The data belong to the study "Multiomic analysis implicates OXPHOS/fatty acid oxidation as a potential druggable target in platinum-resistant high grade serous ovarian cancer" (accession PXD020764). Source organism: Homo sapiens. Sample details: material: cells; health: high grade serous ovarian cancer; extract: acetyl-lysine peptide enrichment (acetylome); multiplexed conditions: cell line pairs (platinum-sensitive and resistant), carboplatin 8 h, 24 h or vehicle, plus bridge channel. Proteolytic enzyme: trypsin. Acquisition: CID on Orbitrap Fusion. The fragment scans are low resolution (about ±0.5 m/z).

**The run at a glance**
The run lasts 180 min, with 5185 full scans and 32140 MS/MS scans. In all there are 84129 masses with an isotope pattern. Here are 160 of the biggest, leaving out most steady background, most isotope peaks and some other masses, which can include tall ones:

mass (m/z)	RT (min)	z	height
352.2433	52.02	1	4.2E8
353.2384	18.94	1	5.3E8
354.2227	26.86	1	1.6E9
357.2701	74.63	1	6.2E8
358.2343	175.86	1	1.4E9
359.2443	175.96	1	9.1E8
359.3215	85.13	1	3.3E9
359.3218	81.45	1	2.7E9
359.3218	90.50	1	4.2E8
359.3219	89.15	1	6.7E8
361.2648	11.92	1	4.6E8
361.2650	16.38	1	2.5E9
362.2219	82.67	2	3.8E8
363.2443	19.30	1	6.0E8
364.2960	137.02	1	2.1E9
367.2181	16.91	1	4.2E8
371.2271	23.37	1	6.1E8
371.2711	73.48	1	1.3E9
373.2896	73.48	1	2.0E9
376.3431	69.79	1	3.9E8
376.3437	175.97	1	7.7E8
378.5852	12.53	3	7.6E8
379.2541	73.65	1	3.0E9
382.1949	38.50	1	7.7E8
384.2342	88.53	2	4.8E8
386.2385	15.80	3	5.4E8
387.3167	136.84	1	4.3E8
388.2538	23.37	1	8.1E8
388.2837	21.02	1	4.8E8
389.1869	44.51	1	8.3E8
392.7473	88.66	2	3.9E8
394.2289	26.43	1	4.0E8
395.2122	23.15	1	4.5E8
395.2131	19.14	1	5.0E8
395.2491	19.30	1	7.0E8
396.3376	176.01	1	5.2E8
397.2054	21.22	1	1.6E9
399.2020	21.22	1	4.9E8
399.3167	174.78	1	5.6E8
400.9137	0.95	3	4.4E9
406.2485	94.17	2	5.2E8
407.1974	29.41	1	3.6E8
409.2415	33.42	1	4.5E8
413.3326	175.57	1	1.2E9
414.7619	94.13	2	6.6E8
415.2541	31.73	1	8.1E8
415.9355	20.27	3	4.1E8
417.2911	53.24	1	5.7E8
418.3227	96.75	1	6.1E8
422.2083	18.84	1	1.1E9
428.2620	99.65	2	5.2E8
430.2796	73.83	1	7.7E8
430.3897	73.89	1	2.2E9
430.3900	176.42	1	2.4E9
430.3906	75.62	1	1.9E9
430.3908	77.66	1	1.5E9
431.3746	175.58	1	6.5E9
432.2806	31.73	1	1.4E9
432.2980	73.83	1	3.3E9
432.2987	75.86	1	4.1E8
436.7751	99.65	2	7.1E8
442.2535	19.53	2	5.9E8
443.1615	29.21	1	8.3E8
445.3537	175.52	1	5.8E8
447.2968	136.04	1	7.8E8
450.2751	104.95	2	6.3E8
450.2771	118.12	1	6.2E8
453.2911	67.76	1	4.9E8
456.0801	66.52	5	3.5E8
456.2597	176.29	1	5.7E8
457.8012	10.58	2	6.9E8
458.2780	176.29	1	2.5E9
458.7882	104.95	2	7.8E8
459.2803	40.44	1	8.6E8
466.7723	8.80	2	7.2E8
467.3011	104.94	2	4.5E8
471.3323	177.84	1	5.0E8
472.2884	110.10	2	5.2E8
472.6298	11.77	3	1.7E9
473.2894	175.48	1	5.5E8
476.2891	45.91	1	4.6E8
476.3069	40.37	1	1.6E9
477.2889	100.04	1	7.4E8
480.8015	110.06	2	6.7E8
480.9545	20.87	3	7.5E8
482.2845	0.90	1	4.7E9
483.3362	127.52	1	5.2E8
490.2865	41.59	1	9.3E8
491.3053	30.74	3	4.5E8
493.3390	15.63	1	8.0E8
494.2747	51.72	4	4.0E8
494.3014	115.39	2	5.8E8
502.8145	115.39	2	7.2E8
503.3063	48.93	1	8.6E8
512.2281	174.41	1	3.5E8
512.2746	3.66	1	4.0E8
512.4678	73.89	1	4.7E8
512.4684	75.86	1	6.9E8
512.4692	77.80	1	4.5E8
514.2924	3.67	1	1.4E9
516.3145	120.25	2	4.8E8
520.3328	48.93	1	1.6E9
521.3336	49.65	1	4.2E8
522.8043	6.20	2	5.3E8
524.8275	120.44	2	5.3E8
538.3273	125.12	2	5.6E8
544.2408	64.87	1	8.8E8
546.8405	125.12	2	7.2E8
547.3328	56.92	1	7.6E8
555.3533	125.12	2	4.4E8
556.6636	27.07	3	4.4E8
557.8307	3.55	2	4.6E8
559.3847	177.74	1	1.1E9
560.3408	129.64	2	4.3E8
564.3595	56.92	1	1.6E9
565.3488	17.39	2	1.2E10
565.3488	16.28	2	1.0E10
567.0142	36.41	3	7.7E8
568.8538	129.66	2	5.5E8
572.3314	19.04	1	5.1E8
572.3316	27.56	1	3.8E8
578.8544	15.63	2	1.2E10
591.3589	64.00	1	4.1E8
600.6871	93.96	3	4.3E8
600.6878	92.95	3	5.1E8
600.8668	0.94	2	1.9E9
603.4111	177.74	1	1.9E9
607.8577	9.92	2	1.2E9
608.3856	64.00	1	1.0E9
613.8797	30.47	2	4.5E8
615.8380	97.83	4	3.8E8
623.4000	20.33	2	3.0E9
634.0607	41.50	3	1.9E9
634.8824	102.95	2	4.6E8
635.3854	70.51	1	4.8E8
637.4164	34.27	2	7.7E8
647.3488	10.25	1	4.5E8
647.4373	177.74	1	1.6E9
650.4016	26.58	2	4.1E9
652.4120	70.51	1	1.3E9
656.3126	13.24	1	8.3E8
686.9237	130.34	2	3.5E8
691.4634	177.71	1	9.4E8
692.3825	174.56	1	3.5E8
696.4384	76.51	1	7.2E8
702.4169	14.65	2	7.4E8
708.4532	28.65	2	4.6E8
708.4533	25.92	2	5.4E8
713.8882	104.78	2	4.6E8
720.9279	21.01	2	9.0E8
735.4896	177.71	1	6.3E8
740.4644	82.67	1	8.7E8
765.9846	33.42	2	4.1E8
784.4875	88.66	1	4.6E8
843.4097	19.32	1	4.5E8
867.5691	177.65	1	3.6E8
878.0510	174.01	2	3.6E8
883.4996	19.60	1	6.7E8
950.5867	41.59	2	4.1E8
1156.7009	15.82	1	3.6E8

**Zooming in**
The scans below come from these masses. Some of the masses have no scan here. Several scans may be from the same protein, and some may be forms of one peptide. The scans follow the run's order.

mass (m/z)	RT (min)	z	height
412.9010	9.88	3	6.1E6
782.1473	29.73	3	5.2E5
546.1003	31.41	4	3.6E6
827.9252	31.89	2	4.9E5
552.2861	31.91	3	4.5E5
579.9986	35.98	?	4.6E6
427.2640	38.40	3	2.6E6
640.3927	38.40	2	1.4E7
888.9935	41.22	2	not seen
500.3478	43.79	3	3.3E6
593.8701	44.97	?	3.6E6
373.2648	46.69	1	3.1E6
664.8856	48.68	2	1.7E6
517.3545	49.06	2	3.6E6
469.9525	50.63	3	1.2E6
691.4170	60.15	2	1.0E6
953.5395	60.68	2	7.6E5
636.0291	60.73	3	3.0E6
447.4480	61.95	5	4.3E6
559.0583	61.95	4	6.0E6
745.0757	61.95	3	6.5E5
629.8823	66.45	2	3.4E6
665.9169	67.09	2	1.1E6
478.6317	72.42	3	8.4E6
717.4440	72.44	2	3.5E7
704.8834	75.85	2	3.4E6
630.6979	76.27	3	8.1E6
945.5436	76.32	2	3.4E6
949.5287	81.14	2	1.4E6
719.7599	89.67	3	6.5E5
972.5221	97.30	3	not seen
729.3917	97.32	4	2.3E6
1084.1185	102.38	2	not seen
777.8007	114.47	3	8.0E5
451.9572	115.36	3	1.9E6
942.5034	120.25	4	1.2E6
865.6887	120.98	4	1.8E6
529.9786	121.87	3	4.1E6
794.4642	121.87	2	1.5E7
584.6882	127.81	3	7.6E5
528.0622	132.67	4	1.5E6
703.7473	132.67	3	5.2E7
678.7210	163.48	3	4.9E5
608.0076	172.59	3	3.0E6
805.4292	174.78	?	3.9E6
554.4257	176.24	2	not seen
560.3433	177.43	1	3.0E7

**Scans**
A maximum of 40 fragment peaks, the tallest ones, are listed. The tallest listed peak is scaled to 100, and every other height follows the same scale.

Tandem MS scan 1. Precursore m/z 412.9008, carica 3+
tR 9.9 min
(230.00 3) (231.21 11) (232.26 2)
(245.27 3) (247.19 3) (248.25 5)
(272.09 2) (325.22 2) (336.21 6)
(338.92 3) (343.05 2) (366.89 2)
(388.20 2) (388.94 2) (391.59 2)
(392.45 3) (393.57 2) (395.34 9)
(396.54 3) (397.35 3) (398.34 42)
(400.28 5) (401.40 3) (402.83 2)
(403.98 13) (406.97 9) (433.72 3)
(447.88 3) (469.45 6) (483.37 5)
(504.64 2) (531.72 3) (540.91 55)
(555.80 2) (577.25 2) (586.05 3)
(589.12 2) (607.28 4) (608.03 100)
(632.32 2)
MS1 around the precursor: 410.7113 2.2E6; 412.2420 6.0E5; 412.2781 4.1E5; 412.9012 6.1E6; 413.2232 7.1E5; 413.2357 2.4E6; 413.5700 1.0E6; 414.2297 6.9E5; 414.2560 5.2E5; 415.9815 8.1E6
Match: not identified

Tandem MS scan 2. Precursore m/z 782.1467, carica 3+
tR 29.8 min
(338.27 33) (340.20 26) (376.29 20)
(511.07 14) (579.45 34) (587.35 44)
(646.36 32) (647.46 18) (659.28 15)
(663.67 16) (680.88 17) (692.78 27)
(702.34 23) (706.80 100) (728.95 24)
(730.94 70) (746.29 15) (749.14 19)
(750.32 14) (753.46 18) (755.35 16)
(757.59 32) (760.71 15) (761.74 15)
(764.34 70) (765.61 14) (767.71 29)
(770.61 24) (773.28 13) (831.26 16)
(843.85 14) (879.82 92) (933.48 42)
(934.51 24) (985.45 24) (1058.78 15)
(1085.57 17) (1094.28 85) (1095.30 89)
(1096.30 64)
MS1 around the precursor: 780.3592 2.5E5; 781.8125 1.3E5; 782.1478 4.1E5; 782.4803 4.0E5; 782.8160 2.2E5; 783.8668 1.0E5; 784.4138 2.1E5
Match: [+229.1629]-K[+229.1629]PAEK[+42.0106]K[+229.1629]PTTEEK[+229.1629]
Confidence: 0.99
Also possible: -
Identified fragments:
- y1 +K[+229.1629], 376.29
- y6, 933.48
- y7++ +K[+229.1629], 646.36
- y8++ +K[+42.0106], 730.94
- y10++ +AE, 831.26
- y11++ +P, 879.82
- b1 +[+229.1629]-K[+229.1629], 587.35
- b6++, 706.80
- b11++, 985.45
- b7++ or b3, 755.35
- y6 isotope, 934.51

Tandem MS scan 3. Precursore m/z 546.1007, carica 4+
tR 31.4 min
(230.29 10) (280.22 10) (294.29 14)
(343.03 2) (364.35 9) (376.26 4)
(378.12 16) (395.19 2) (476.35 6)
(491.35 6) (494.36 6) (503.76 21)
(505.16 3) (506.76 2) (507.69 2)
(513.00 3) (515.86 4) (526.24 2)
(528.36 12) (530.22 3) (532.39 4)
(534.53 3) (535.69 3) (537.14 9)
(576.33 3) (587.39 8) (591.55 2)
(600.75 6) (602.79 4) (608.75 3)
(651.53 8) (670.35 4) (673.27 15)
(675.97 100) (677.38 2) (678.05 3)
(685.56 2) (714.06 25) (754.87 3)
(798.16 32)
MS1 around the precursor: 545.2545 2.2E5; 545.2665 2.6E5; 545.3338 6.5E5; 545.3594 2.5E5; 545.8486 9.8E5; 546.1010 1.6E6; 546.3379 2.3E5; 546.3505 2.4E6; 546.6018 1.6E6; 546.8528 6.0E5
Match: [+229.1629]-K[+229.1629]PAPEK[+42.0106]K[+229.1629]PAEK[+229.1629]
Confidence: 0.99
Also possible: -
Identified fragments:
- y1 +K[+229.1629], 376.26
- y2 +E, 505.16
- y4 +PA, 673.27
- y5++ +K[+229.1629], 515.86
- y8++ +PEK[+42.0106], 714.06
- y10++ +PA, 798.16
- b1 +[+229.1629]-K[+229.1629], 587.39
- b1++, 294.29
- b3++ +PA, 378.12
- b5++ +PE, 491.35
- b7+++ +K[+42.0106]K[+229.1629], 503.76

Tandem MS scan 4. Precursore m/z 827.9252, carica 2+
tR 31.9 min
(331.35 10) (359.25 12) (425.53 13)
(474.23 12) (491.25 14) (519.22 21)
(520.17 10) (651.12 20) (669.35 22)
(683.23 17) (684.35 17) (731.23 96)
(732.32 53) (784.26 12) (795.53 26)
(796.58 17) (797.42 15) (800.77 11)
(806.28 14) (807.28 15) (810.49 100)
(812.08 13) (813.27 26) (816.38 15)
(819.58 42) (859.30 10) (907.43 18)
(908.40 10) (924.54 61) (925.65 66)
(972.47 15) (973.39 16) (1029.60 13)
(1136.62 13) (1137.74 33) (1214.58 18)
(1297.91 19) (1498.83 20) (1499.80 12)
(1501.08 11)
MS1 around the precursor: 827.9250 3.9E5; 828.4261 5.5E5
Match: [+229.1629]-EC[+57.0215]PDQLGPSPK[+42.0106]R
Confidence: 0.99
Also possible: -
Identified fragments:
- y6, 683.23
- y8 +QL, 924.54
- y10 +PD, 1136.62
- b1 +[+229.1629]-E, 359.25
- b2 +C[+57.0215], 519.22
- b4 +PD, 731.23
- b5 +Q, 859.30
- b6 +L, 972.47
- b7 +G, 1029.60
- y8-NH3, 907.43
- a1, 331.35
- a2, 491.25
- b2 isotope, 520.17
- b4 isotope, 732.32
- y8-NH3 isotope, 908.40

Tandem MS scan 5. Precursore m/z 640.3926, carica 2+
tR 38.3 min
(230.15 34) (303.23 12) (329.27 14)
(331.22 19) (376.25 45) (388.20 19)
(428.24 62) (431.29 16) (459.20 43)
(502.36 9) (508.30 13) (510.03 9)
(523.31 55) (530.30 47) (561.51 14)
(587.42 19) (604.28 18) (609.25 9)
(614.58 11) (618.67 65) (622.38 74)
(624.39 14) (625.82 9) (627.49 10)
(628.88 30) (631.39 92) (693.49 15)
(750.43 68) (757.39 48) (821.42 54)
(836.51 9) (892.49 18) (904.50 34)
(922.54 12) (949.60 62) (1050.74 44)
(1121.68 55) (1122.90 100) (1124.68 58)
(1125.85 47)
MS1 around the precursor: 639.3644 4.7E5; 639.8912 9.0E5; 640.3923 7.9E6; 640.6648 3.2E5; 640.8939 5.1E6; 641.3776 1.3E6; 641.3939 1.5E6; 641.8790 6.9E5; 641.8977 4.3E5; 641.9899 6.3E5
Match: [+229.1629]-TGAAGK[+42.0106]FK[+229.1629]
Confidence: 0.99
Also possible: -
Identified fragments:
- y1 +K[+229.1629], 376.25
- y2 +F, 523.31
- y3 +K[+42.0106], 693.49
- y4 +G, 750.43
- y5 +A, 821.42
- y6 +A, 892.49
- y7 +G, 949.60
- b1 +[+229.1629]-T, 331.22
- b2 +G, 388.20
- b3 +A, 459.20
- b4 +A, 530.30
- b5 +G, 587.42
- b6 +K[+42.0106], 757.39
- b7 +F, 904.50
- a1, 303.23
- a3, 431.29
- precursor-H2O++, 631.39

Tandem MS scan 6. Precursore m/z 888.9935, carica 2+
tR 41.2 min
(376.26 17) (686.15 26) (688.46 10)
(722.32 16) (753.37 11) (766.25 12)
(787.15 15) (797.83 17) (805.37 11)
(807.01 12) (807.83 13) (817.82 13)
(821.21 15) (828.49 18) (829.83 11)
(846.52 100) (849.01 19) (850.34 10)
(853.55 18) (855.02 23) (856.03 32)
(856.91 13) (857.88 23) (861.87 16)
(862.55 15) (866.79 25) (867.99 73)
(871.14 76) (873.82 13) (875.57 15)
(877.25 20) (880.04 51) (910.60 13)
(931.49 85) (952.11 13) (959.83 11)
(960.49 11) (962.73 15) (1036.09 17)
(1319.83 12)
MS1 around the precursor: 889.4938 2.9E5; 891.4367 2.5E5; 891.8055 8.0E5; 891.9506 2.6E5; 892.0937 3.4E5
Match: [+229.1629]-LDSK[+42.0106]TDPASNTK[+229.1629]
Confidence: 0.85
Also possible: -
Identified fragments:
- y1 +K[+229.1629], 376.26
- y6, 846.52
- y10, 1319.83
- b6, 931.49
- y6-H2O, 828.49
- precursor-H2O++, 880.04

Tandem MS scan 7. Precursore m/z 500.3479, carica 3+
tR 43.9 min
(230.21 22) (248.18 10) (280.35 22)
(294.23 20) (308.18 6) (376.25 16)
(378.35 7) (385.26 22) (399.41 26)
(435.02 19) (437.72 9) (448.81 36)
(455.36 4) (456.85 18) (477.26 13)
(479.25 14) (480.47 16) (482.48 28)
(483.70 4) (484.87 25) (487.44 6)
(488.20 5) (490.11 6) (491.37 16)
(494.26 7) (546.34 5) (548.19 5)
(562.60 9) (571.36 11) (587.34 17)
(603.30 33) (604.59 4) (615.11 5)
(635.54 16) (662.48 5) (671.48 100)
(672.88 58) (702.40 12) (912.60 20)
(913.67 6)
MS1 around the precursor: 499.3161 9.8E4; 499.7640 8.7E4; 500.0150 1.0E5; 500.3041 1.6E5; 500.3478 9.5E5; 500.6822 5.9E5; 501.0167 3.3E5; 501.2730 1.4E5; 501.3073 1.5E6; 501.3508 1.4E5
Match: [+229.1629]-K[+229.1629]PLVGK[+42.0106]K[+229.1629]
Confidence: 0.99
Also possible: -
Identified fragments:
- y1 +K[+229.1629], 376.25
- y2 +K[+42.0106], 546.34
- y3 +G, 603.30
- y4 +V, 702.40
- y6 +PL, 912.60
- y6++, 456.85
- b1 +[+229.1629]-K[+229.1629], 587.34
- b1++, 294.23
- b3++ +PL, 399.41
- b4++ +V, 448.81
- b5++ +G, 477.26
- b6++ +K[+42.0106], 562.60
- precursor-H2O+++, 494.26
- y6 isotope, 913.67

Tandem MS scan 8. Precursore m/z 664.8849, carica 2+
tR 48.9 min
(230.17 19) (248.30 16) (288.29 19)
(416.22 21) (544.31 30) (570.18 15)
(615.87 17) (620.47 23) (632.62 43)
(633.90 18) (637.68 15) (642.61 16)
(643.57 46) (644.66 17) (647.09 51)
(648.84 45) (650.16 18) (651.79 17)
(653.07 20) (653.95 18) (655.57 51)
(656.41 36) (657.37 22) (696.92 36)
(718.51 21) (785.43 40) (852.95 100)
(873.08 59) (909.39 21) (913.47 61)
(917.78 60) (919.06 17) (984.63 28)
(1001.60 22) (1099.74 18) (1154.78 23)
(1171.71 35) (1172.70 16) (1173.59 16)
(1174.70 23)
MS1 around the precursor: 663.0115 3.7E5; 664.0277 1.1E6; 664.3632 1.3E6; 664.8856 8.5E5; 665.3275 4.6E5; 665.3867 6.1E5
Match: [+229.1629]-WQQLQAK[+42.0106]R
Confidence: 0.99
Also possible: -
Identified fragments:
- y5, 657.37
- y6 +Q, 785.43
- y7 +Q, 913.47
- b6, 984.63
- y3 or b1, 416.22
- y4 or b2, 544.31
- precursor-H2O++, 655.57

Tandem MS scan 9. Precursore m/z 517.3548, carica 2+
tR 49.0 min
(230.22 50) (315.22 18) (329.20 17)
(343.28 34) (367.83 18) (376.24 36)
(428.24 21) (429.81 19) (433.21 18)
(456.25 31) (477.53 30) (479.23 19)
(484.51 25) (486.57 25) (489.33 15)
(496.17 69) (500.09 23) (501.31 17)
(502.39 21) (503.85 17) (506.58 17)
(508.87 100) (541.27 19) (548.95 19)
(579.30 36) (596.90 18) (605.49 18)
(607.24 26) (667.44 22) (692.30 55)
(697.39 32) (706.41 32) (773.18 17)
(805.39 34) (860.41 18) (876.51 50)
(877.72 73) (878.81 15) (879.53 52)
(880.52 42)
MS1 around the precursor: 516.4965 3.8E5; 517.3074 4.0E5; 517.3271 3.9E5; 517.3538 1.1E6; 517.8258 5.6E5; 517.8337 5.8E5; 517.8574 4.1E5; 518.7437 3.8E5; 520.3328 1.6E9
Match: no reliable match

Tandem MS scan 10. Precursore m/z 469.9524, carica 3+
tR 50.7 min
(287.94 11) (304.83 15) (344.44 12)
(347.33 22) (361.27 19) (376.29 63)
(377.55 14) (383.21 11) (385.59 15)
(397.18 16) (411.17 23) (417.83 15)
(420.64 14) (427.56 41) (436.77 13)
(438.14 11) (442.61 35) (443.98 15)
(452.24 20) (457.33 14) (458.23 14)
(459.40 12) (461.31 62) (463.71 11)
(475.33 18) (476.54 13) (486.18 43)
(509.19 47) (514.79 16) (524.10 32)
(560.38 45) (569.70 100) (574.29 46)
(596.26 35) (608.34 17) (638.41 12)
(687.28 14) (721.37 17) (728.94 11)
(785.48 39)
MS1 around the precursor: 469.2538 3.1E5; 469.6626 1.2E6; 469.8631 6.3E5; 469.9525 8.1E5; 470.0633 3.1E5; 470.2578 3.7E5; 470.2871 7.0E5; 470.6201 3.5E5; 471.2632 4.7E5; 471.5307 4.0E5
Match: [+229.1629]-HALGLLYHVR
Confidence: 0.95
Also possible: -
Identified fragments:
- y3 +HVR, 411.17
- y4 +Y, 574.29
- y5 +L, 687.28
- y5++, 344.44
- y8++ +LGL, 486.18
- b2 +[+229.1629]-HA, 438.14
- b4 +LG, 608.34
- b4++, 304.83
- b5 +L, 721.37
- b5++, 361.27
- b6++ +L, 417.83

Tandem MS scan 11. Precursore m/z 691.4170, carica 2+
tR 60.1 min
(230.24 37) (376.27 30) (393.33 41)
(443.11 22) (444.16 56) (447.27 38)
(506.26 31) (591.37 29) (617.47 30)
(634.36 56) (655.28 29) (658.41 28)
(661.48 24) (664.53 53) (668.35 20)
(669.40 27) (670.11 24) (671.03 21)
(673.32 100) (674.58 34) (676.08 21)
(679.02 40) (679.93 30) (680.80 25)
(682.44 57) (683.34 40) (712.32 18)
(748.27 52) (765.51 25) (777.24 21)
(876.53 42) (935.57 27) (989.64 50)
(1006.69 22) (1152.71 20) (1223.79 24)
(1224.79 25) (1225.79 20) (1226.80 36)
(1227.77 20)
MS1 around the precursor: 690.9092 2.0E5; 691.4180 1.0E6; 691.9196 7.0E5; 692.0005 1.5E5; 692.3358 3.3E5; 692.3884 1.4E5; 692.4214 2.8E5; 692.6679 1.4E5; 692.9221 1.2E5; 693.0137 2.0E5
Match: [+229.1629]-YLQMK[+42.0106]AK[+229.1629]
Confidence: 0.99
Also possible: -
Identified fragments:
- y1 +K[+229.1629], 376.27
- y2 +A, 447.27
- y3 +K[+42.0106], 617.47
- y4 +M, 748.27
- y5 +Q, 876.53
- y6 +L, 989.64
- b1 +[+229.1629]-Y, 393.33
- b2 +L, 506.26
- b3 +Q, 634.36
- b4 +M, 765.51
- b5 +K[+42.0106], 935.57
- b6 +A, 1006.69
- precursor-H2O++, 682.44

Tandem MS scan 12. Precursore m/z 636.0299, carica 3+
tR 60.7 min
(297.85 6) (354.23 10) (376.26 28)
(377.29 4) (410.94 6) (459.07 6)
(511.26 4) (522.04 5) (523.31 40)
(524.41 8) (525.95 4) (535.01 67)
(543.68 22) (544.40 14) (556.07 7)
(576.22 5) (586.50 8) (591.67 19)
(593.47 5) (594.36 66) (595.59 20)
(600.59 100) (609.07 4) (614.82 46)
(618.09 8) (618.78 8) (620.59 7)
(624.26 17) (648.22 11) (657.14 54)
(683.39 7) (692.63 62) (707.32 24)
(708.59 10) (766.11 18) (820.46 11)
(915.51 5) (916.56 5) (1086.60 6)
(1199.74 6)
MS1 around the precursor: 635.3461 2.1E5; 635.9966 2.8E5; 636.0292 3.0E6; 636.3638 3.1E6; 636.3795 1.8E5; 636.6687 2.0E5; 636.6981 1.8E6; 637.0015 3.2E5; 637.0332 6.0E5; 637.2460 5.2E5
Match: [+229.1629]-TDPASNTK[+42.0106]LIAM[+15.9949]K[+229.1629]
Confidence: 0.99
Also possible: -
Identified fragments:
- y1 +K[+229.1629], 376.26
- y2 +M[+15.9949], 523.31
- y3 +A, 594.36
- y3++, 297.85
- y4 +I, 707.32
- y4++, 354.23
- y5 +L, 820.46
- y5++, 410.94
- b7, 916.56
- b7++, 459.07
- b8 +K[+42.0106], 1086.60
- b8++, 543.68
- b9 +L, 1199.74
- b9++, 600.59
- b10++ +I, 657.14
- b11++ +A, 692.63
- b12++ +M[+15.9949], 766.11
- b8-H2O++, 535.01
- b9-H2O++ or b9-NH3++, 591.67
- b10-H2O++ or b10-NH3++, 648.22
- y1 isotope, 377.29
- y2 isotope, 524.41

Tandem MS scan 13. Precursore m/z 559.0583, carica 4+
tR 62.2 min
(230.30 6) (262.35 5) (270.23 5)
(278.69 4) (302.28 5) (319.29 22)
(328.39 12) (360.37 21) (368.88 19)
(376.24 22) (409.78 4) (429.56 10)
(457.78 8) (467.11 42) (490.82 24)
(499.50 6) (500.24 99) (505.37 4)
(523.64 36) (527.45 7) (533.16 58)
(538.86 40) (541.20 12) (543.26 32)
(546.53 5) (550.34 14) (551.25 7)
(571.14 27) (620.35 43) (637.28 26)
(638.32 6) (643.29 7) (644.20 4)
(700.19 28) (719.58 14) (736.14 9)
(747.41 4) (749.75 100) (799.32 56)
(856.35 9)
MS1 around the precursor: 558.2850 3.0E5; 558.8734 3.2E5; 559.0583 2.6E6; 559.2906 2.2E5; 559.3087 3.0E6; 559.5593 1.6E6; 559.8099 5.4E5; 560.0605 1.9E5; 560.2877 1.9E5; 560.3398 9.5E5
Match: [+229.1629]-YREWHHFLVVNM[+15.9949]K[+229.1629]
Confidence: 0.98
Also possible: -
Identified fragments:
- y1 +K[+229.1629], 376.24
- y2++ +M[+15.9949], 262.35
- y3 +N, 637.28
- y3++, 319.29
- y4 +V, 736.14
- y4++, 368.88
- b7++, 643.29
- b7+++, 429.56
- b8++ +L, 700.19
- b8+++, 467.11
- b9++ +V, 749.75
- b9+++, 500.24
- b10++ +V, 799.32
- b10+++, 533.16
- b11++ +N, 856.35
- b11+++, 571.14
- y2-H2O, 505.37
- b12+++ or y3-NH3, 620.35
- y3 isotope, 638.32

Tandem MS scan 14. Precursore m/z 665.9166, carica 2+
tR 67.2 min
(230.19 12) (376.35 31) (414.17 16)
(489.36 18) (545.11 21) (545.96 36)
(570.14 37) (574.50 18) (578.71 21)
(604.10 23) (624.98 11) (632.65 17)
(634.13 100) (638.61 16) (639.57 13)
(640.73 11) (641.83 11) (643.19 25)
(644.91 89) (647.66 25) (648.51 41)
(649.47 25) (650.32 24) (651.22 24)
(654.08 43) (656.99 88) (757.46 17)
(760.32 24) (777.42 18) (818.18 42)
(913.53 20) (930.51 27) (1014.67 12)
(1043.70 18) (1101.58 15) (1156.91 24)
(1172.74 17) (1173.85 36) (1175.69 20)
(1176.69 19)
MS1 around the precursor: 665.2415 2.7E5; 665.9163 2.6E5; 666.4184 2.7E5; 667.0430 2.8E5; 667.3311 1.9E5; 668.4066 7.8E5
Match: [+229.1629]-SGSISVK[+42.0106]IIR
Confidence: 0.99
Also possible: -
Identified fragments:
- y6, 757.46
- y9 +GSI, 1014.67
- b4, 574.50
- b6 +SV, 760.32
- b7 +K[+42.0106], 930.51
- b8 +I, 1043.70
- b9 +I, 1156.91
- b5-H2O, 643.19
- b7-NH3, 913.53
- precursor-H2O++, 656.99

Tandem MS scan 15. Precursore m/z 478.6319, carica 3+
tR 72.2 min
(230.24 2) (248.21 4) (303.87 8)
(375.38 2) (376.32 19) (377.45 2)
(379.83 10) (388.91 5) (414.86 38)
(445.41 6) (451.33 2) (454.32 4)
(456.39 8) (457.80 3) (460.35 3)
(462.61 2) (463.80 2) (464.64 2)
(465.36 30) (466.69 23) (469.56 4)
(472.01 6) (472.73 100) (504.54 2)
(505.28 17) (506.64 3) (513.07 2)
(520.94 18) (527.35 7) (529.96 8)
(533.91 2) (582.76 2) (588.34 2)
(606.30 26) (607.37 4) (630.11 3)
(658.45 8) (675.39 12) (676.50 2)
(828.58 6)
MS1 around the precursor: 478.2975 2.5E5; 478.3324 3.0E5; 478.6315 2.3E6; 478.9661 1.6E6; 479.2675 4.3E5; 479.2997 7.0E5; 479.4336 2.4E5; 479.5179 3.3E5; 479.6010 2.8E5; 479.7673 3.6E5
Match: [+229.1629]-LIAMK[+42.0106]TEK[+229.1629]
Confidence: 0.99
Also possible: -
Identified fragments:
- y1 +K[+229.1629], 376.32
- y2 +E, 505.28
- y3 +T, 606.30
- y4++ +K[+42.0106], 388.91
- y5++ +M, 454.32
- b2 +[+229.1629]-LI, 456.39
- b3 +A, 527.35
- b4 +M, 658.45
- b5 +K[+42.0106], 828.58
- b5++, 414.86
- b6++ +T, 465.36
- b7++ +E, 529.96
- y4-H2O++, 379.83
- y5-H2O++, 445.41
- b7-H2O++, 520.94
- precursor-H2O+++, 472.73
- y1 isotope, 377.45
- y3 isotope, 607.37

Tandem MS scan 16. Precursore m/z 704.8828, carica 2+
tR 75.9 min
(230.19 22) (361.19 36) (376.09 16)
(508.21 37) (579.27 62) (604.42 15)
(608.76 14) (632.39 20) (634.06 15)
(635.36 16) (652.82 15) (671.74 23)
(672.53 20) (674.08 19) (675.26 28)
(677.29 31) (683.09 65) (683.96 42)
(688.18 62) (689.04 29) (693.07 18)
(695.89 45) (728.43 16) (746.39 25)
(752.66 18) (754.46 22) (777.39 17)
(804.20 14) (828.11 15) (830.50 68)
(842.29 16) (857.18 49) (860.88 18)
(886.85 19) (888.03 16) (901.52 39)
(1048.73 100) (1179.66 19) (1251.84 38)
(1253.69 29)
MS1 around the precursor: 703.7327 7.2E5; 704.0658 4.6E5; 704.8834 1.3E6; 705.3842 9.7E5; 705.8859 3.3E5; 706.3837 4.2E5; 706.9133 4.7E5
Match: [+229.1629]-MFAPTK[+42.0106]TWR
Confidence: 0.95
Also possible: -
Identified fragments:
- y4, 632.39
- y6 +PT, 830.50
- y7 +A, 901.52
- y8 +F, 1048.73
- b2 +[+229.1629]-MF, 508.21
- b3 +A, 579.27
- b5 +PT, 777.39
- y2 or b1, 361.19
- precursor-H2O++, 695.89

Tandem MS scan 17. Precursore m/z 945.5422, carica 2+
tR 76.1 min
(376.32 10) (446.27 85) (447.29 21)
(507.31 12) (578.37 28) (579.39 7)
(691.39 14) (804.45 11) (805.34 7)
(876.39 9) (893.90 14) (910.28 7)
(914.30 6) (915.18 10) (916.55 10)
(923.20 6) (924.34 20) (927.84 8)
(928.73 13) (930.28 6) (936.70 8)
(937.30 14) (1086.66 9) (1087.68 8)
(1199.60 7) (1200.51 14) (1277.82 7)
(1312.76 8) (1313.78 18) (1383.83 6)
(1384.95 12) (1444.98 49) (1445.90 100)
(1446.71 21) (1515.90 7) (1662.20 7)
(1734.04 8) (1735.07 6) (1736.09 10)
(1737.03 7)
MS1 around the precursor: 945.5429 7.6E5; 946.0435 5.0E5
Against scan 12, this peptide measures about 16.00 Da lighter. Recurring here: that scan's b7, b8, b9 and y1. Shifted by that mass: scan 12's y2 to 507.31, y3 to 578.37, y4 to 691.39, y5 to 804.45.
Match: [+229.1629]-TDPASNTK[+42.0106]LIAMK[+229.1629]
Confidence: 0.99
Also possible: -
Identified fragments:
- y1 +K[+229.1629], 376.32
- y2 +M, 507.31
- y3 +A, 578.37
- y4 +I, 691.39
- y5 +L, 804.45
- y11, 1444.98
- b2 +[+229.1629]-TD, 446.27
- b7, 916.55
- b8 +K[+42.0106], 1086.66
- b9 +L, 1199.60
- b10 +I, 1312.76
- b11 +A, 1383.83
- precursor-H2O++, 936.70
- b2 isotope, 447.29
- y3 isotope, 579.39
- y5 isotope, 805.34

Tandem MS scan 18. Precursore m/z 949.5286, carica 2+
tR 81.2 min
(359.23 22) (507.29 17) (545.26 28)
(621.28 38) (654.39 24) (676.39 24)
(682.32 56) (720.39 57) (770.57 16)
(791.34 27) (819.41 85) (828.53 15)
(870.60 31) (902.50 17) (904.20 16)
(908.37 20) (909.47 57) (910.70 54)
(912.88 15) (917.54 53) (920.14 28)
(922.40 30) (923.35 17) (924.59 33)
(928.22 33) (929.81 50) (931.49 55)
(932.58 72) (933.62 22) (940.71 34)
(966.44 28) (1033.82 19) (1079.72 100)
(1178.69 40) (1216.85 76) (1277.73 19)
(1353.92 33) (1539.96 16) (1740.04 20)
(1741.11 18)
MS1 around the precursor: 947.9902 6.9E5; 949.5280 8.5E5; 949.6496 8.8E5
Match: [+229.1629]-EWHHFLVVNMK[+229.1629]
Confidence: 0.99
Also possible: -
Identified fragments:
- y2 +MK[+229.1629], 507.29
- y3 +N, 621.28
- y4 +V, 720.39
- y6 +LV, 932.58
- y7 +F, 1079.72
- y8 +H, 1216.85
- y9 +H, 1353.92
- y10 +W, 1539.96
- y10++, 770.57
- b1 +[+229.1629]-E, 359.23
- b2 +W, 545.26
- b3 +H, 682.32
- b5 +HF, 966.44
- b7 +LV, 1178.69
- b8 +V, 1277.73
- a3, 654.39
- a4, 791.34
- y5 or b4, 819.41
- precursor-H2O++, 940.71
- y6 isotope, 933.62

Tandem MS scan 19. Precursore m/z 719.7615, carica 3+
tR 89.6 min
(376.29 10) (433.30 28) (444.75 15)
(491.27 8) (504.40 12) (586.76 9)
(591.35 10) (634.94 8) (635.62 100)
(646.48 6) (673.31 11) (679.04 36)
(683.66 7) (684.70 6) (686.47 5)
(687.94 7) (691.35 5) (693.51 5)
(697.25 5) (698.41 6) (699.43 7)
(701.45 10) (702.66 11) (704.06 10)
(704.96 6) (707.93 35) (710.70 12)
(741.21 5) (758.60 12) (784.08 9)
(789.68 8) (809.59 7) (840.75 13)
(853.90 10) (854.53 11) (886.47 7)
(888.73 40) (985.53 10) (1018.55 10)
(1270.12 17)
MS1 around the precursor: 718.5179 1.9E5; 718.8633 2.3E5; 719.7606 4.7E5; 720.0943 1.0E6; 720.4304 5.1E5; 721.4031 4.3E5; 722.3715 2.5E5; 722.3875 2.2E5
Match: [+229.1629]-TTNVLGAVNK[+42.0106]PLSSAGK[+229.1629]
Confidence: 0.99
Also possible: -
Identified fragments:
- y1 +K[+229.1629], 376.29
- y2 +G, 433.30
- y3 +A, 504.40
- y4 +S, 591.35
- y7 +PLS, 888.73
- y7++, 444.75
- y9++ +NK[+42.0106], 586.76
- b5, 758.60
- b7 +GA, 886.47
- b8 +V, 985.53
- b10++ +NK[+42.0106], 635.62
- b13++ +PLS, 784.08
- y12-H2O++, 691.35

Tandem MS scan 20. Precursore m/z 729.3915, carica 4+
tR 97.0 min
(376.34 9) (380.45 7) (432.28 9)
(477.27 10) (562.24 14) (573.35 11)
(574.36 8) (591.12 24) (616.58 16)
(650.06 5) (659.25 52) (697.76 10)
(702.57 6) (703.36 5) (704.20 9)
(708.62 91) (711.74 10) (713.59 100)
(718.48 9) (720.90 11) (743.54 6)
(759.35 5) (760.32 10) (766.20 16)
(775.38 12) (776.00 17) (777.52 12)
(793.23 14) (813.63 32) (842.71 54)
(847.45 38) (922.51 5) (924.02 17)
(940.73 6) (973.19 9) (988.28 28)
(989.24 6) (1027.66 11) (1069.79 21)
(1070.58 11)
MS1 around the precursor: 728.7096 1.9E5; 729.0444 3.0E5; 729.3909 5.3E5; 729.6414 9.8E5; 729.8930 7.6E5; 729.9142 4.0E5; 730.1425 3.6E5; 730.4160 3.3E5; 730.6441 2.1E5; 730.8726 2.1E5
Match: [+229.1629]-GPVHIVHSENWVVYQYWNTK[+229.1629]
Confidence: 0.99
Also possible: -
Identified fragments:
- y1 +K[+229.1629], 376.34
- y2 +T, 477.27
- y3 +N, 591.12
- y4 +W, 777.52
- b11++, 743.54
- b12++ +V, 793.23
- b13++ +V, 842.71
- b13+++, 562.24
- b14++ +Y, 924.02
- b15++ +Q, 988.28
- b15+++, 659.25
- b16++ +Y, 1069.79
- b16+++, 713.59
- b18+++ +WN, 813.63
- b19+++ +T, 847.45
- y3-H2O, 573.35
- y4-H2O, 759.35
- y5-H2O, 922.51
- b14+++ or y7++, 616.58

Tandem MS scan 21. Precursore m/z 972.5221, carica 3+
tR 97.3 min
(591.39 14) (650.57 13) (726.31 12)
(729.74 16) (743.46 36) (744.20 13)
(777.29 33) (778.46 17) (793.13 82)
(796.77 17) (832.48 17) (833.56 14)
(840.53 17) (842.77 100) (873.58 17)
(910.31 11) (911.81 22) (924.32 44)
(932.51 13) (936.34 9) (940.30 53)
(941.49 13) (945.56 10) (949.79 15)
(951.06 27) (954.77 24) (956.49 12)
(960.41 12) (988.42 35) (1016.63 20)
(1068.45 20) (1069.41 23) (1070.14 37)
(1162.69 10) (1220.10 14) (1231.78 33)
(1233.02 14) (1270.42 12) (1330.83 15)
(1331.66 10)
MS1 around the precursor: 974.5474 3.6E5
Match: [+229.1629]-GPVHIVHSENWVVYQYWNTK[+229.1629] at M+1
Confidence: 0.98
Also possible: -
Identified fragments:
- y3 +NTK[+229.1629], 591.39
- y4 +W, 777.29
- y5 +Y, 940.30
- y6 +Q, 1068.45
- y7 +Y, 1231.78
- y8 +V, 1330.83
- b6, 832.48
- b10++, 650.57
- b11++ +W, 743.46
- b12++ +V, 793.13
- b13++ +V, 842.77
- b14++ +Y, 924.32
- b15++ +Q, 988.42
- b16++ +Y, 1069.41
- b17++ +W, 1162.69
- b18++ +N, 1220.10
- b19++ +T, 1270.42
- y4 isotope, 778.46
- y5 isotope, 941.49
- y8 isotope, 1331.66

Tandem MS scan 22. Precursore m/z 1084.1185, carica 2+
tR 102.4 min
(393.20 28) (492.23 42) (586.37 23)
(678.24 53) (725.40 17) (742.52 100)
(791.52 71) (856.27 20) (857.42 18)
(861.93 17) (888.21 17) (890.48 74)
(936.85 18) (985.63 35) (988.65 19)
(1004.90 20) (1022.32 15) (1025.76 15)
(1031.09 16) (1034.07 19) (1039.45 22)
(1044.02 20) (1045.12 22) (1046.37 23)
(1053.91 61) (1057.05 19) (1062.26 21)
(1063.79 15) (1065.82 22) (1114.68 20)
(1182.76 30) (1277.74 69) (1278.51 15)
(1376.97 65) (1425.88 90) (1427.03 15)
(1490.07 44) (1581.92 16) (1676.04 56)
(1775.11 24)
Match: [+229.1629]-YVWLVYEQDRPLK[+229.1629]
Confidence: 0.99
Also possible: -
Identified fragments:
- y3 +PLK[+229.1629], 586.37
- y4 +R, 742.52
- y6 +QD, 985.63
- y7 +E, 1114.68
- y8 +Y, 1277.74
- y9 +V, 1376.97
- y10 +L, 1490.07
- y11 +W, 1676.04
- y12 +V, 1775.11
- y12++, 888.21
- b1 +[+229.1629]-Y, 393.20
- b2 +V, 492.23
- b3 +W, 678.24
- b4 +L, 791.52
- b5 +V, 890.48
- b6 +Y, 1053.91
- b7 +E, 1182.76
- b9 +QD, 1425.88
- b10 +R, 1581.92
- y4-NH3, 725.40
- b9 isotope, 1427.03

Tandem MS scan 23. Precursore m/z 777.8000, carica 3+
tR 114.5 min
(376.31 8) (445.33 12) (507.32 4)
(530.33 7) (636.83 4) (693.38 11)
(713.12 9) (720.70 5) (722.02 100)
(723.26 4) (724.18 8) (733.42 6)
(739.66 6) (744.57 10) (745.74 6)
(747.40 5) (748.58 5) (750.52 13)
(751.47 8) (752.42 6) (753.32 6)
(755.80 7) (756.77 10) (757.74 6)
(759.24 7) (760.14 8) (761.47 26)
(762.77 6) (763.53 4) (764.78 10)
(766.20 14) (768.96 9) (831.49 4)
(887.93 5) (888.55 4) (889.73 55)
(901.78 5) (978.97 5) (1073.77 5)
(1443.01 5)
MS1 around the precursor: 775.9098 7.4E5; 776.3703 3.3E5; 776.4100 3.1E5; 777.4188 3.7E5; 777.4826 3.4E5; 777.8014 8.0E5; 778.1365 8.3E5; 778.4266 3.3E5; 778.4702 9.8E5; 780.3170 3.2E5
Match: [+229.1629]-VPQPVPLIAQK[+42.0106]PVGEMK[+229.1629]
Confidence: 0.99
Also possible: -
Identified fragments:
- y1 +K[+229.1629], 376.31
- y2 +M, 507.32
- y4 +GE, 693.38
- y6++ +PV, 445.33
- y7++ +K[+42.0106], 530.33
- b5, 750.52
- b8 +PLI, 1073.77
- b11 +AQK[+42.0106], 1443.01
- b11++, 722.02
- b5-NH3, 733.42
- b11-H2O++, 713.12
- b12-H2O++, 761.47
- y14++ or y6, 889.73
- b5 isotope, 751.47

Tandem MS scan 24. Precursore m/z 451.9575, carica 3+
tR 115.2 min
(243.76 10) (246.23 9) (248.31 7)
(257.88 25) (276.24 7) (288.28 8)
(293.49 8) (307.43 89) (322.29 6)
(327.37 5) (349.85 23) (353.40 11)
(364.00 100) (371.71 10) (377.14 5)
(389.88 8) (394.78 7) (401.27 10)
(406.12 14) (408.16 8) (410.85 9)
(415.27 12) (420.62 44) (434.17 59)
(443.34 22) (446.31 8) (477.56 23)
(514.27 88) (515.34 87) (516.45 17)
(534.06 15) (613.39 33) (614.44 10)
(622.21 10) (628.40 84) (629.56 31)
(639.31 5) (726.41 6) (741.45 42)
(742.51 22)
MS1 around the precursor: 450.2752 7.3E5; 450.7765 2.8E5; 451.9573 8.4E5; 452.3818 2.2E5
Match: [+229.1629]-FHVLLNILR
Confidence: 0.99
Also possible: -
Identified fragments:
- y2 +LR, 288.28
- y3 +I, 401.27
- y5 +LN, 628.40
- y6 +L, 741.45
- y6++, 371.71
- b1 +[+229.1629]-F, 377.14
- b2 +H, 514.27
- b3 +V, 613.39
- b3++, 307.43
- b4 +L, 726.41
- b4++, 364.00
- b6++ +LN, 477.56
- b7++ +I, 534.06
- y7++ or b5++, 420.62
- precursor-H2O+++, 446.31
- b3 isotope, 614.44
- y5 isotope, 629.56
- y6 isotope, 742.51

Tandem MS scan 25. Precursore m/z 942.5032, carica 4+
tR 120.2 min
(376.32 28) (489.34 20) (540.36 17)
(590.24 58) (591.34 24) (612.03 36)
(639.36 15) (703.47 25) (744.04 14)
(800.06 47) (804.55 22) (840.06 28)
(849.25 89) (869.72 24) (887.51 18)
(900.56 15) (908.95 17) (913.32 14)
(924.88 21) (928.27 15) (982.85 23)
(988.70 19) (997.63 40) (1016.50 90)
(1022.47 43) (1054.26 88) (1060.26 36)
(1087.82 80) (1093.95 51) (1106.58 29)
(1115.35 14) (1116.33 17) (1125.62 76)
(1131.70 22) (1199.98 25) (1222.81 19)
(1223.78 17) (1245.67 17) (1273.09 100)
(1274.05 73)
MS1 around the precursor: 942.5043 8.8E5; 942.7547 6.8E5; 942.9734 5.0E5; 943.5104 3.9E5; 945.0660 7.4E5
Match: [+229.1629]-AEVLIHNNADGTYHITYSPAFPGTYTITIK[+229.1629] at M+1
Confidence: 0.75
Also possible: [+229.1629]-AEVLIHNN[+0.9840]ADGTYHITYSPAFPGTYTITIK[+229.1629] 0.05; [+229.1629]-AEVLIHN[+0.9840]NADGTYHITYSPAFPGTYTITIK[+229.1629] 0.05
The 1 Da shift has two readings: isotope or deamidation.
Identified fragments, assuming the first:
- y1 +K[+229.1629], 376.32
- y2 +I, 489.34
- y3 +T, 590.24
- y4 +I, 703.47
- y5 +T, 804.55
- y8 +GTY, 1125.62
- y9 +P, 1222.81
- y9++, 612.03
- b18++, 1115.35
- b18+++, 744.04
- b20+++ +PA, 800.06
- b21++ +F, 1273.09
- y3 isotope, 591.34
- y9 isotope, 1223.78

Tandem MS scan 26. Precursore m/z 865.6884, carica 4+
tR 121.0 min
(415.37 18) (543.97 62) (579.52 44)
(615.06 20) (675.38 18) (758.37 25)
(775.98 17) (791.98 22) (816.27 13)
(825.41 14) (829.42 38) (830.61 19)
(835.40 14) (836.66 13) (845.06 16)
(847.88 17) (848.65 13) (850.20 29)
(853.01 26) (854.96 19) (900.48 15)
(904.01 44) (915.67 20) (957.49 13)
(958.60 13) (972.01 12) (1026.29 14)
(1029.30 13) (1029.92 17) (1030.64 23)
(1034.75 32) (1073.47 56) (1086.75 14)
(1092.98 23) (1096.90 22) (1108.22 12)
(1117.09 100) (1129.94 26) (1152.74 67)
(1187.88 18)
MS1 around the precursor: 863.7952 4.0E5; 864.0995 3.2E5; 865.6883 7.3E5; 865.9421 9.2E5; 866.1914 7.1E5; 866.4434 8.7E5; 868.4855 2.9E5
Match: [+229.1629]-WVNEAQEAASSDNIM[+15.9949]VQYHALGLLYHVR
Confidence: 0.90
Also possible: -
Identified fragments:
- y16++, 972.01
- y17++ +D, 1029.92
- y18++ +S, 1073.47
- y21++ +AAS, 1187.88
- y22+++ +E, 835.40
- b4, 758.37
- b5 +A, 829.42
- b6 +Q, 957.49
- b7++ +E, 543.97
- b8++ +A, 579.52
- b5 isotope, 830.61

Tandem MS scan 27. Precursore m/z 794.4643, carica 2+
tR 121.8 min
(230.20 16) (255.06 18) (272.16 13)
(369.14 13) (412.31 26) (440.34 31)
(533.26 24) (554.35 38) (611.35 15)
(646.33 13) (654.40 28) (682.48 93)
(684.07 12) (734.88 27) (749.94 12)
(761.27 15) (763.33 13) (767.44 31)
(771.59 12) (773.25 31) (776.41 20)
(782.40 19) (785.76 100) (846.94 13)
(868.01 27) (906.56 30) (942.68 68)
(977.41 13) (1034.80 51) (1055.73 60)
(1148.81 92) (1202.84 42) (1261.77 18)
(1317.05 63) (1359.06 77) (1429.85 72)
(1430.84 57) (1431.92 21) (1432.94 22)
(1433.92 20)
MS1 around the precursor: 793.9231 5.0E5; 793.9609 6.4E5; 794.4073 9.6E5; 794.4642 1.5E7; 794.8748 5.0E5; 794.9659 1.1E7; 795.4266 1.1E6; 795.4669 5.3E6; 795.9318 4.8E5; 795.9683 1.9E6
Match: [+229.1629]-PINGAIFIFNPR
Confidence: 0.99
Also possible: -
Identified fragments:
- y2 +PR, 272.16
- y4 +FN, 533.26
- y5 +I, 646.33
- y7 +IF, 906.56
- y9 +GA, 1034.80
- y10 +N, 1148.81
- y11 +I, 1261.77
- b2 +[+229.1629]-PI, 440.34
- b3 +N, 554.35
- b4 +G, 611.35
- b5 +A, 682.48
- b7 +IF, 942.68
- b8 +I, 1055.73
- b9 +F, 1202.84
- y6-NH3, 776.41
- a2, 412.31
- a5, 654.40
- precursor-H2O++, 785.76

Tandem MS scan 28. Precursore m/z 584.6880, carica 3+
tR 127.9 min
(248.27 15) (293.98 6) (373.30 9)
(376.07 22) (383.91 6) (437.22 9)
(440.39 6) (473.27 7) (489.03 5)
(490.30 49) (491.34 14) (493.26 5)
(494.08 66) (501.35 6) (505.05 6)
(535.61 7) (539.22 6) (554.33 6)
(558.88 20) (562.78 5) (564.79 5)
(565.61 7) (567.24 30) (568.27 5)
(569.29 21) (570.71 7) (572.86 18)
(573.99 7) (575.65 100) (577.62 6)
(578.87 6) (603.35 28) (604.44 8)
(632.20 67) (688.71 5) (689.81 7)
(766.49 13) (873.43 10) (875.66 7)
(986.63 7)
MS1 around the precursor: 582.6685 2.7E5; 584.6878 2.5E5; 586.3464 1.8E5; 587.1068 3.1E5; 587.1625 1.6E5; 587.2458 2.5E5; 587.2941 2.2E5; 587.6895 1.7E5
Match: [+229.1629]-SLAMLQLYINK[+229.1629]
Confidence: 0.99
Also possible: -
Identified fragments:
- y1 +K[+229.1629], 376.07
- y2 +N, 490.30
- y3 +I, 603.35
- y4 +Y, 766.49
- y4++, 383.91
- y5++ +L, 440.39
- b3 +[+229.1629]-SLA, 501.35
- b5++ +ML, 373.30
- b6 +Q, 873.43
- b6++, 437.22
- b7 +L, 986.63
- b7++, 494.08
- b8++ +Y, 575.65
- b4 or b9++, 632.20
- precursor-H2O+++, 578.87
- y2 isotope, 491.34
- y3 isotope, 604.44

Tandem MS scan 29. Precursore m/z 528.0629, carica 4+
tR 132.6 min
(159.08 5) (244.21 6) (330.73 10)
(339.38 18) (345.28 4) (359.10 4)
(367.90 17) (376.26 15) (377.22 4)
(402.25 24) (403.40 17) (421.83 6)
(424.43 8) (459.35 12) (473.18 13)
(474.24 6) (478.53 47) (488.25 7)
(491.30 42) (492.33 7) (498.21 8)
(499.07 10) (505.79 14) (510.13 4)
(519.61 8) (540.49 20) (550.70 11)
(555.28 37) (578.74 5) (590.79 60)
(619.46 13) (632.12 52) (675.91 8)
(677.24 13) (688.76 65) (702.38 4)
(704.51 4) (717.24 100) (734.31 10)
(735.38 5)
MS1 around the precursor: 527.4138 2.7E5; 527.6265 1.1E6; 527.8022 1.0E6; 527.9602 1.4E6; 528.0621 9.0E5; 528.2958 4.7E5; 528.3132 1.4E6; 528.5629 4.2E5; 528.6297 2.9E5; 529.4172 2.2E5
Match: [+229.1629]-RPFGVSLLYIGWDK[+229.1629]
Confidence: 0.90
Also possible: -
Identified fragments:
- y1 +K[+229.1629], 376.26
- y2 +D, 491.30
- y3 +W, 677.24
- y3++, 339.38
- y4 +G, 734.31
- y4++, 367.90
- y5++ +I, 424.43
- y6++ +Y, 505.79
- b8++, 550.70
- b9++ +Y, 632.12
- b10++ +I, 688.76
- b11++ +G, 717.24
- y2-H2O, 473.18
- immonium W, 159.08
- y1 isotope, 377.22
- y2 isotope, 492.33
- y4 isotope, 735.38

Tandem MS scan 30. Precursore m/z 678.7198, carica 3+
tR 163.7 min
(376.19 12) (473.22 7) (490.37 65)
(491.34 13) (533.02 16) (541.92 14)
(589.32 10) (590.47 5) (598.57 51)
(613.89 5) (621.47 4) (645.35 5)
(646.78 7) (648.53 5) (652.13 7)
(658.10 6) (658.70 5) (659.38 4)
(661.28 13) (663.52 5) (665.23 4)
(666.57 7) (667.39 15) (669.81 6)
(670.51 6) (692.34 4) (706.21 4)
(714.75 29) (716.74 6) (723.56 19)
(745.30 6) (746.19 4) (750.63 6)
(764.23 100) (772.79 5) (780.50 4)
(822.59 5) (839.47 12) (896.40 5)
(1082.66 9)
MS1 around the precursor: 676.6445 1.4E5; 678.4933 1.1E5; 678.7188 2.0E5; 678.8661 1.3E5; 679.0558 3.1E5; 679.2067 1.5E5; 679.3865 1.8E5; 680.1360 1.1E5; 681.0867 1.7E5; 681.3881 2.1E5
Match: [+229.1629]-IFTFGTWIYSVNK[+229.1629]
Confidence: 0.99
Also possible: -
Identified fragments:
- y1 +K[+229.1629], 376.19
- y3 +VN, 589.32
- y5 +YS, 839.47
- b6, 896.40
- b7 +W, 1082.66
- b7++, 541.92
- b8++ +I, 598.57
- b10++ +YS, 723.56
- y4-NH3, 659.38
- b7-H2O++, 533.02
- y2 or b2, 490.37
- b11-H2O++ or y11-H2O++, 764.23
- y3 isotope, 590.47

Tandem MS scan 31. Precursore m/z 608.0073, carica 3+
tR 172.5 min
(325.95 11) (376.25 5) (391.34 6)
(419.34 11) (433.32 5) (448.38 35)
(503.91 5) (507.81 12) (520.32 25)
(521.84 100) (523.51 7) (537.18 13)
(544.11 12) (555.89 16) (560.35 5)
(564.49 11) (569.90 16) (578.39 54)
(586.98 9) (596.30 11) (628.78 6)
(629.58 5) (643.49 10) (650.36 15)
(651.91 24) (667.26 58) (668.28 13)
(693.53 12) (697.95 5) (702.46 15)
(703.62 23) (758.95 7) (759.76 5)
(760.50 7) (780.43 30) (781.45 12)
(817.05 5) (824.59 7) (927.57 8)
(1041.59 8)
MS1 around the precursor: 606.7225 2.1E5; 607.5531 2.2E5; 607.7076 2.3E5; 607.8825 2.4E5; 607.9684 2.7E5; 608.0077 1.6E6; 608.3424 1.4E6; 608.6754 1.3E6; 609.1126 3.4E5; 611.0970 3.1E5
Match: [+229.1629]-HAVLMNFLFTMLR
Confidence: 0.99
Also possible: -
Identified fragments:
- y3 +MLR, 419.34
- y4 +T, 520.32
- y5 +F, 667.26
- y6 +L, 780.43
- y7 +F, 927.57
- y8 +N, 1041.59
- y9++ +M, 586.98
- b3 +[+229.1629]-HAV, 537.18
- b4 +L, 650.36
- b4++, 325.95
- b6++ +MN, 448.38
- b8++ +FL, 578.39
- b9++ +F, 651.91
- b10++ +T, 702.46
- b12++ +ML, 824.59
- b11-H2O++, 758.95
- y5 isotope, 668.28

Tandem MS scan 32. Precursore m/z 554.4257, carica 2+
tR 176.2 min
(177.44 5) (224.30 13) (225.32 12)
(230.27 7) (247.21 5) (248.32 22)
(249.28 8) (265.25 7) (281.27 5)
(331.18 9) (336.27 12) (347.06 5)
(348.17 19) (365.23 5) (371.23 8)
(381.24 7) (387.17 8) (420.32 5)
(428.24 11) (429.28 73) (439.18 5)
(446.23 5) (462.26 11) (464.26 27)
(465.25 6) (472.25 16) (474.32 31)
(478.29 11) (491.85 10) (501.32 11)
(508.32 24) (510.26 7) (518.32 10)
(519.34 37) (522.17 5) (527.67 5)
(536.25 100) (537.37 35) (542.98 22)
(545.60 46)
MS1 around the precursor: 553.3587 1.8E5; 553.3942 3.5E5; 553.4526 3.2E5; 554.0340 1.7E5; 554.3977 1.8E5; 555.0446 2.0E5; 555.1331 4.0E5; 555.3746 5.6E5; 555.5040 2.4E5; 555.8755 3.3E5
Match: no peptide assigned

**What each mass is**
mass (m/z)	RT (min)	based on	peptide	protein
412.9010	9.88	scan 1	unlabelled	-
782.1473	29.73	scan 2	[+229.1629]-K[+229.1629]PAEK[+42.0106]K[+229.1629]PTTEEK[+229.1629]	RPL4
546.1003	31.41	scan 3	[+229.1629]-K[+229.1629]PAPEK[+42.0106]K[+229.1629]PAEK[+229.1629]	RPL4
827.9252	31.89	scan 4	[+229.1629]-EC[+57.0215]PDQLGPSPK[+42.0106]R	NCOA2
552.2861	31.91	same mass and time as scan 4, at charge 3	[+229.1629]-EC[+57.0215]PDQLGPSPK[+42.0106]R	NCOA2
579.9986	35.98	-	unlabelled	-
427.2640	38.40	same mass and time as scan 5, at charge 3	[+229.1629]-TGAAGK[+42.0106]FK[+229.1629]	FEN1
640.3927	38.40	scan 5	[+229.1629]-TGAAGK[+42.0106]FK[+229.1629]	FEN1
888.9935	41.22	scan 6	[+229.1629]-LDSK[+42.0106]TDPASNTK[+229.1629]	NCOA2
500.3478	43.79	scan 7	[+229.1629]-K[+229.1629]PLVGK[+42.0106]K[+229.1629]	RPL4
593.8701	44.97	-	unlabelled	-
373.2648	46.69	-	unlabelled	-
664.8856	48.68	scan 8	[+229.1629]-WQQLQAK[+42.0106]R	PRPF8
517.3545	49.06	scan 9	unlabelled	-
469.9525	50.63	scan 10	[+229.1629]-HALGLLYHVR	COPG1
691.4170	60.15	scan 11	[+229.1629]-YLQMK[+42.0106]AK[+229.1629]	ACOT7
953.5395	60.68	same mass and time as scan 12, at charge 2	[+229.1629]-TDPASNTK[+42.0106]LIAM[+15.9949]K[+229.1629]	NCOA2
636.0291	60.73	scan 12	[+229.1629]-TDPASNTK[+42.0106]LIAM[+15.9949]K[+229.1629]	NCOA2
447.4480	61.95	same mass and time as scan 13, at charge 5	[+229.1629]-YREWHHFLVVNM[+15.9949]K[+229.1629]	PEBP1
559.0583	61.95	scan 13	[+229.1629]-YREWHHFLVVNM[+15.9949]K[+229.1629]	PEBP1
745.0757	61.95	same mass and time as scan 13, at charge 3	[+229.1629]-YREWHHFLVVNM[+15.9949]K[+229.1629]	PEBP1
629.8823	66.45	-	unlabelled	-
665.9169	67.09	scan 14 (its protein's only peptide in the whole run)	[+229.1629]-SGSISVK[+42.0106]IIR	PNISR (rests on one peptide)
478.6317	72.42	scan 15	[+229.1629]-LIAMK[+42.0106]TEK[+229.1629]	NCOA2
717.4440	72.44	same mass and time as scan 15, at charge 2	[+229.1629]-LIAMK[+42.0106]TEK[+229.1629]	NCOA2
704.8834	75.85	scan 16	[+229.1629]-MFAPTK[+42.0106]TWR	RPL4
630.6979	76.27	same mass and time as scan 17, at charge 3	[+229.1629]-TDPASNTK[+42.0106]LIAMK[+229.1629]	NCOA2
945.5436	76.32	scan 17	[+229.1629]-TDPASNTK[+42.0106]LIAMK[+229.1629]	NCOA2
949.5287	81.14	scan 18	[+229.1629]-EWHHFLVVNMK[+229.1629]	PEBP1
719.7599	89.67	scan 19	[+229.1629]-TTNVLGAVNK[+42.0106]PLSSAGK[+229.1629]	PDS5B
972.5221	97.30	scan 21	[+229.1629]-GPVHIVHSENWVVYQYWNTK[+229.1629] at M+1	EMC1
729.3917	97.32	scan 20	[+229.1629]-GPVHIVHSENWVVYQYWNTK[+229.1629]	EMC1
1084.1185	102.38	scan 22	[+229.1629]-YVWLVYEQDRPLK[+229.1629]	PEBP1
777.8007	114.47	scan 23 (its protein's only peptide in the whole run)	[+229.1629]-VPQPVPLIAQK[+42.0106]PVGEMK[+229.1629]	SETX (rests on one peptide)
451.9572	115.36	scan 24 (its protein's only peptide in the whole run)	[+229.1629]-FHVLLNILR	SKA1 (rests on one peptide)
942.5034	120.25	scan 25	[+229.1629]-AEVLIHNNADGTYHITYSPAFPGTYTITIK[+229.1629] at M+1 (uncertain)	FLNC
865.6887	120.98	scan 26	[+229.1629]-WVNEAQEAASSDNIM[+15.9949]VQYHALGLLYHVR	COPG1
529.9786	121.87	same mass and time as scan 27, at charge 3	[+229.1629]-PINGAIFIFNPR	PRPF8
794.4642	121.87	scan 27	[+229.1629]-PINGAIFIFNPR	PRPF8
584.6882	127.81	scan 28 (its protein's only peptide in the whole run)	[+229.1629]-SLAMLQLYINK[+229.1629]	GLMN (rests on one peptide)
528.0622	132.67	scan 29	[+229.1629]-RPFGVSLLYIGWDK[+229.1629]	PSMA4
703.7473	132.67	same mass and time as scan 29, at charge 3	[+229.1629]-RPFGVSLLYIGWDK[+229.1629]	PSMA4
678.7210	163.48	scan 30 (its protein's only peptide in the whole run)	[+229.1629]-IFTFGTWIYSVNK[+229.1629]	XIAP (rests on one peptide)
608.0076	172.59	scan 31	[+229.1629]-HAVLMNFLFTMLR	COPG1
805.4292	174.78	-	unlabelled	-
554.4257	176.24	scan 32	unlabelled	-
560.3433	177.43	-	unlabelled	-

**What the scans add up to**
- Scans 2, 3, 7 and 16: 4 peptides of Large ribosomal subunit protein uL4 (RPL4, P36578). These scans cover residues 101-109, 394-400 and 406-423 of its 427 residues.
- Scans 4, 6, 12, 15 and 17: 4 peptides of Nuclear receptor coactivator 2 (NCOA2, Q15596). These scans cover residues 21-32 and 769-788 of its 1464 residues.
- Scans 8 and 27: 2 peptides of Pre-mRNA-processing-splicing factor 8 (PRPF8, Q6P2Q9). These scans cover residues 37-44 and 1802-1813 of its 2335 residues.
- Scans 10, 26 and 31: 3 peptides of Coatomer subunit gamma-1 (COPG1, Q9Y678). These scans cover residues 177-204 and 394-406 of its 874 residues.
- Scans 13, 18 and 22: 3 peptides of Phosphatidylethanolamine-binding protein 1 (PEBP1, P30086). These scans cover residues 81-93 and 120-132 of its 187 residues.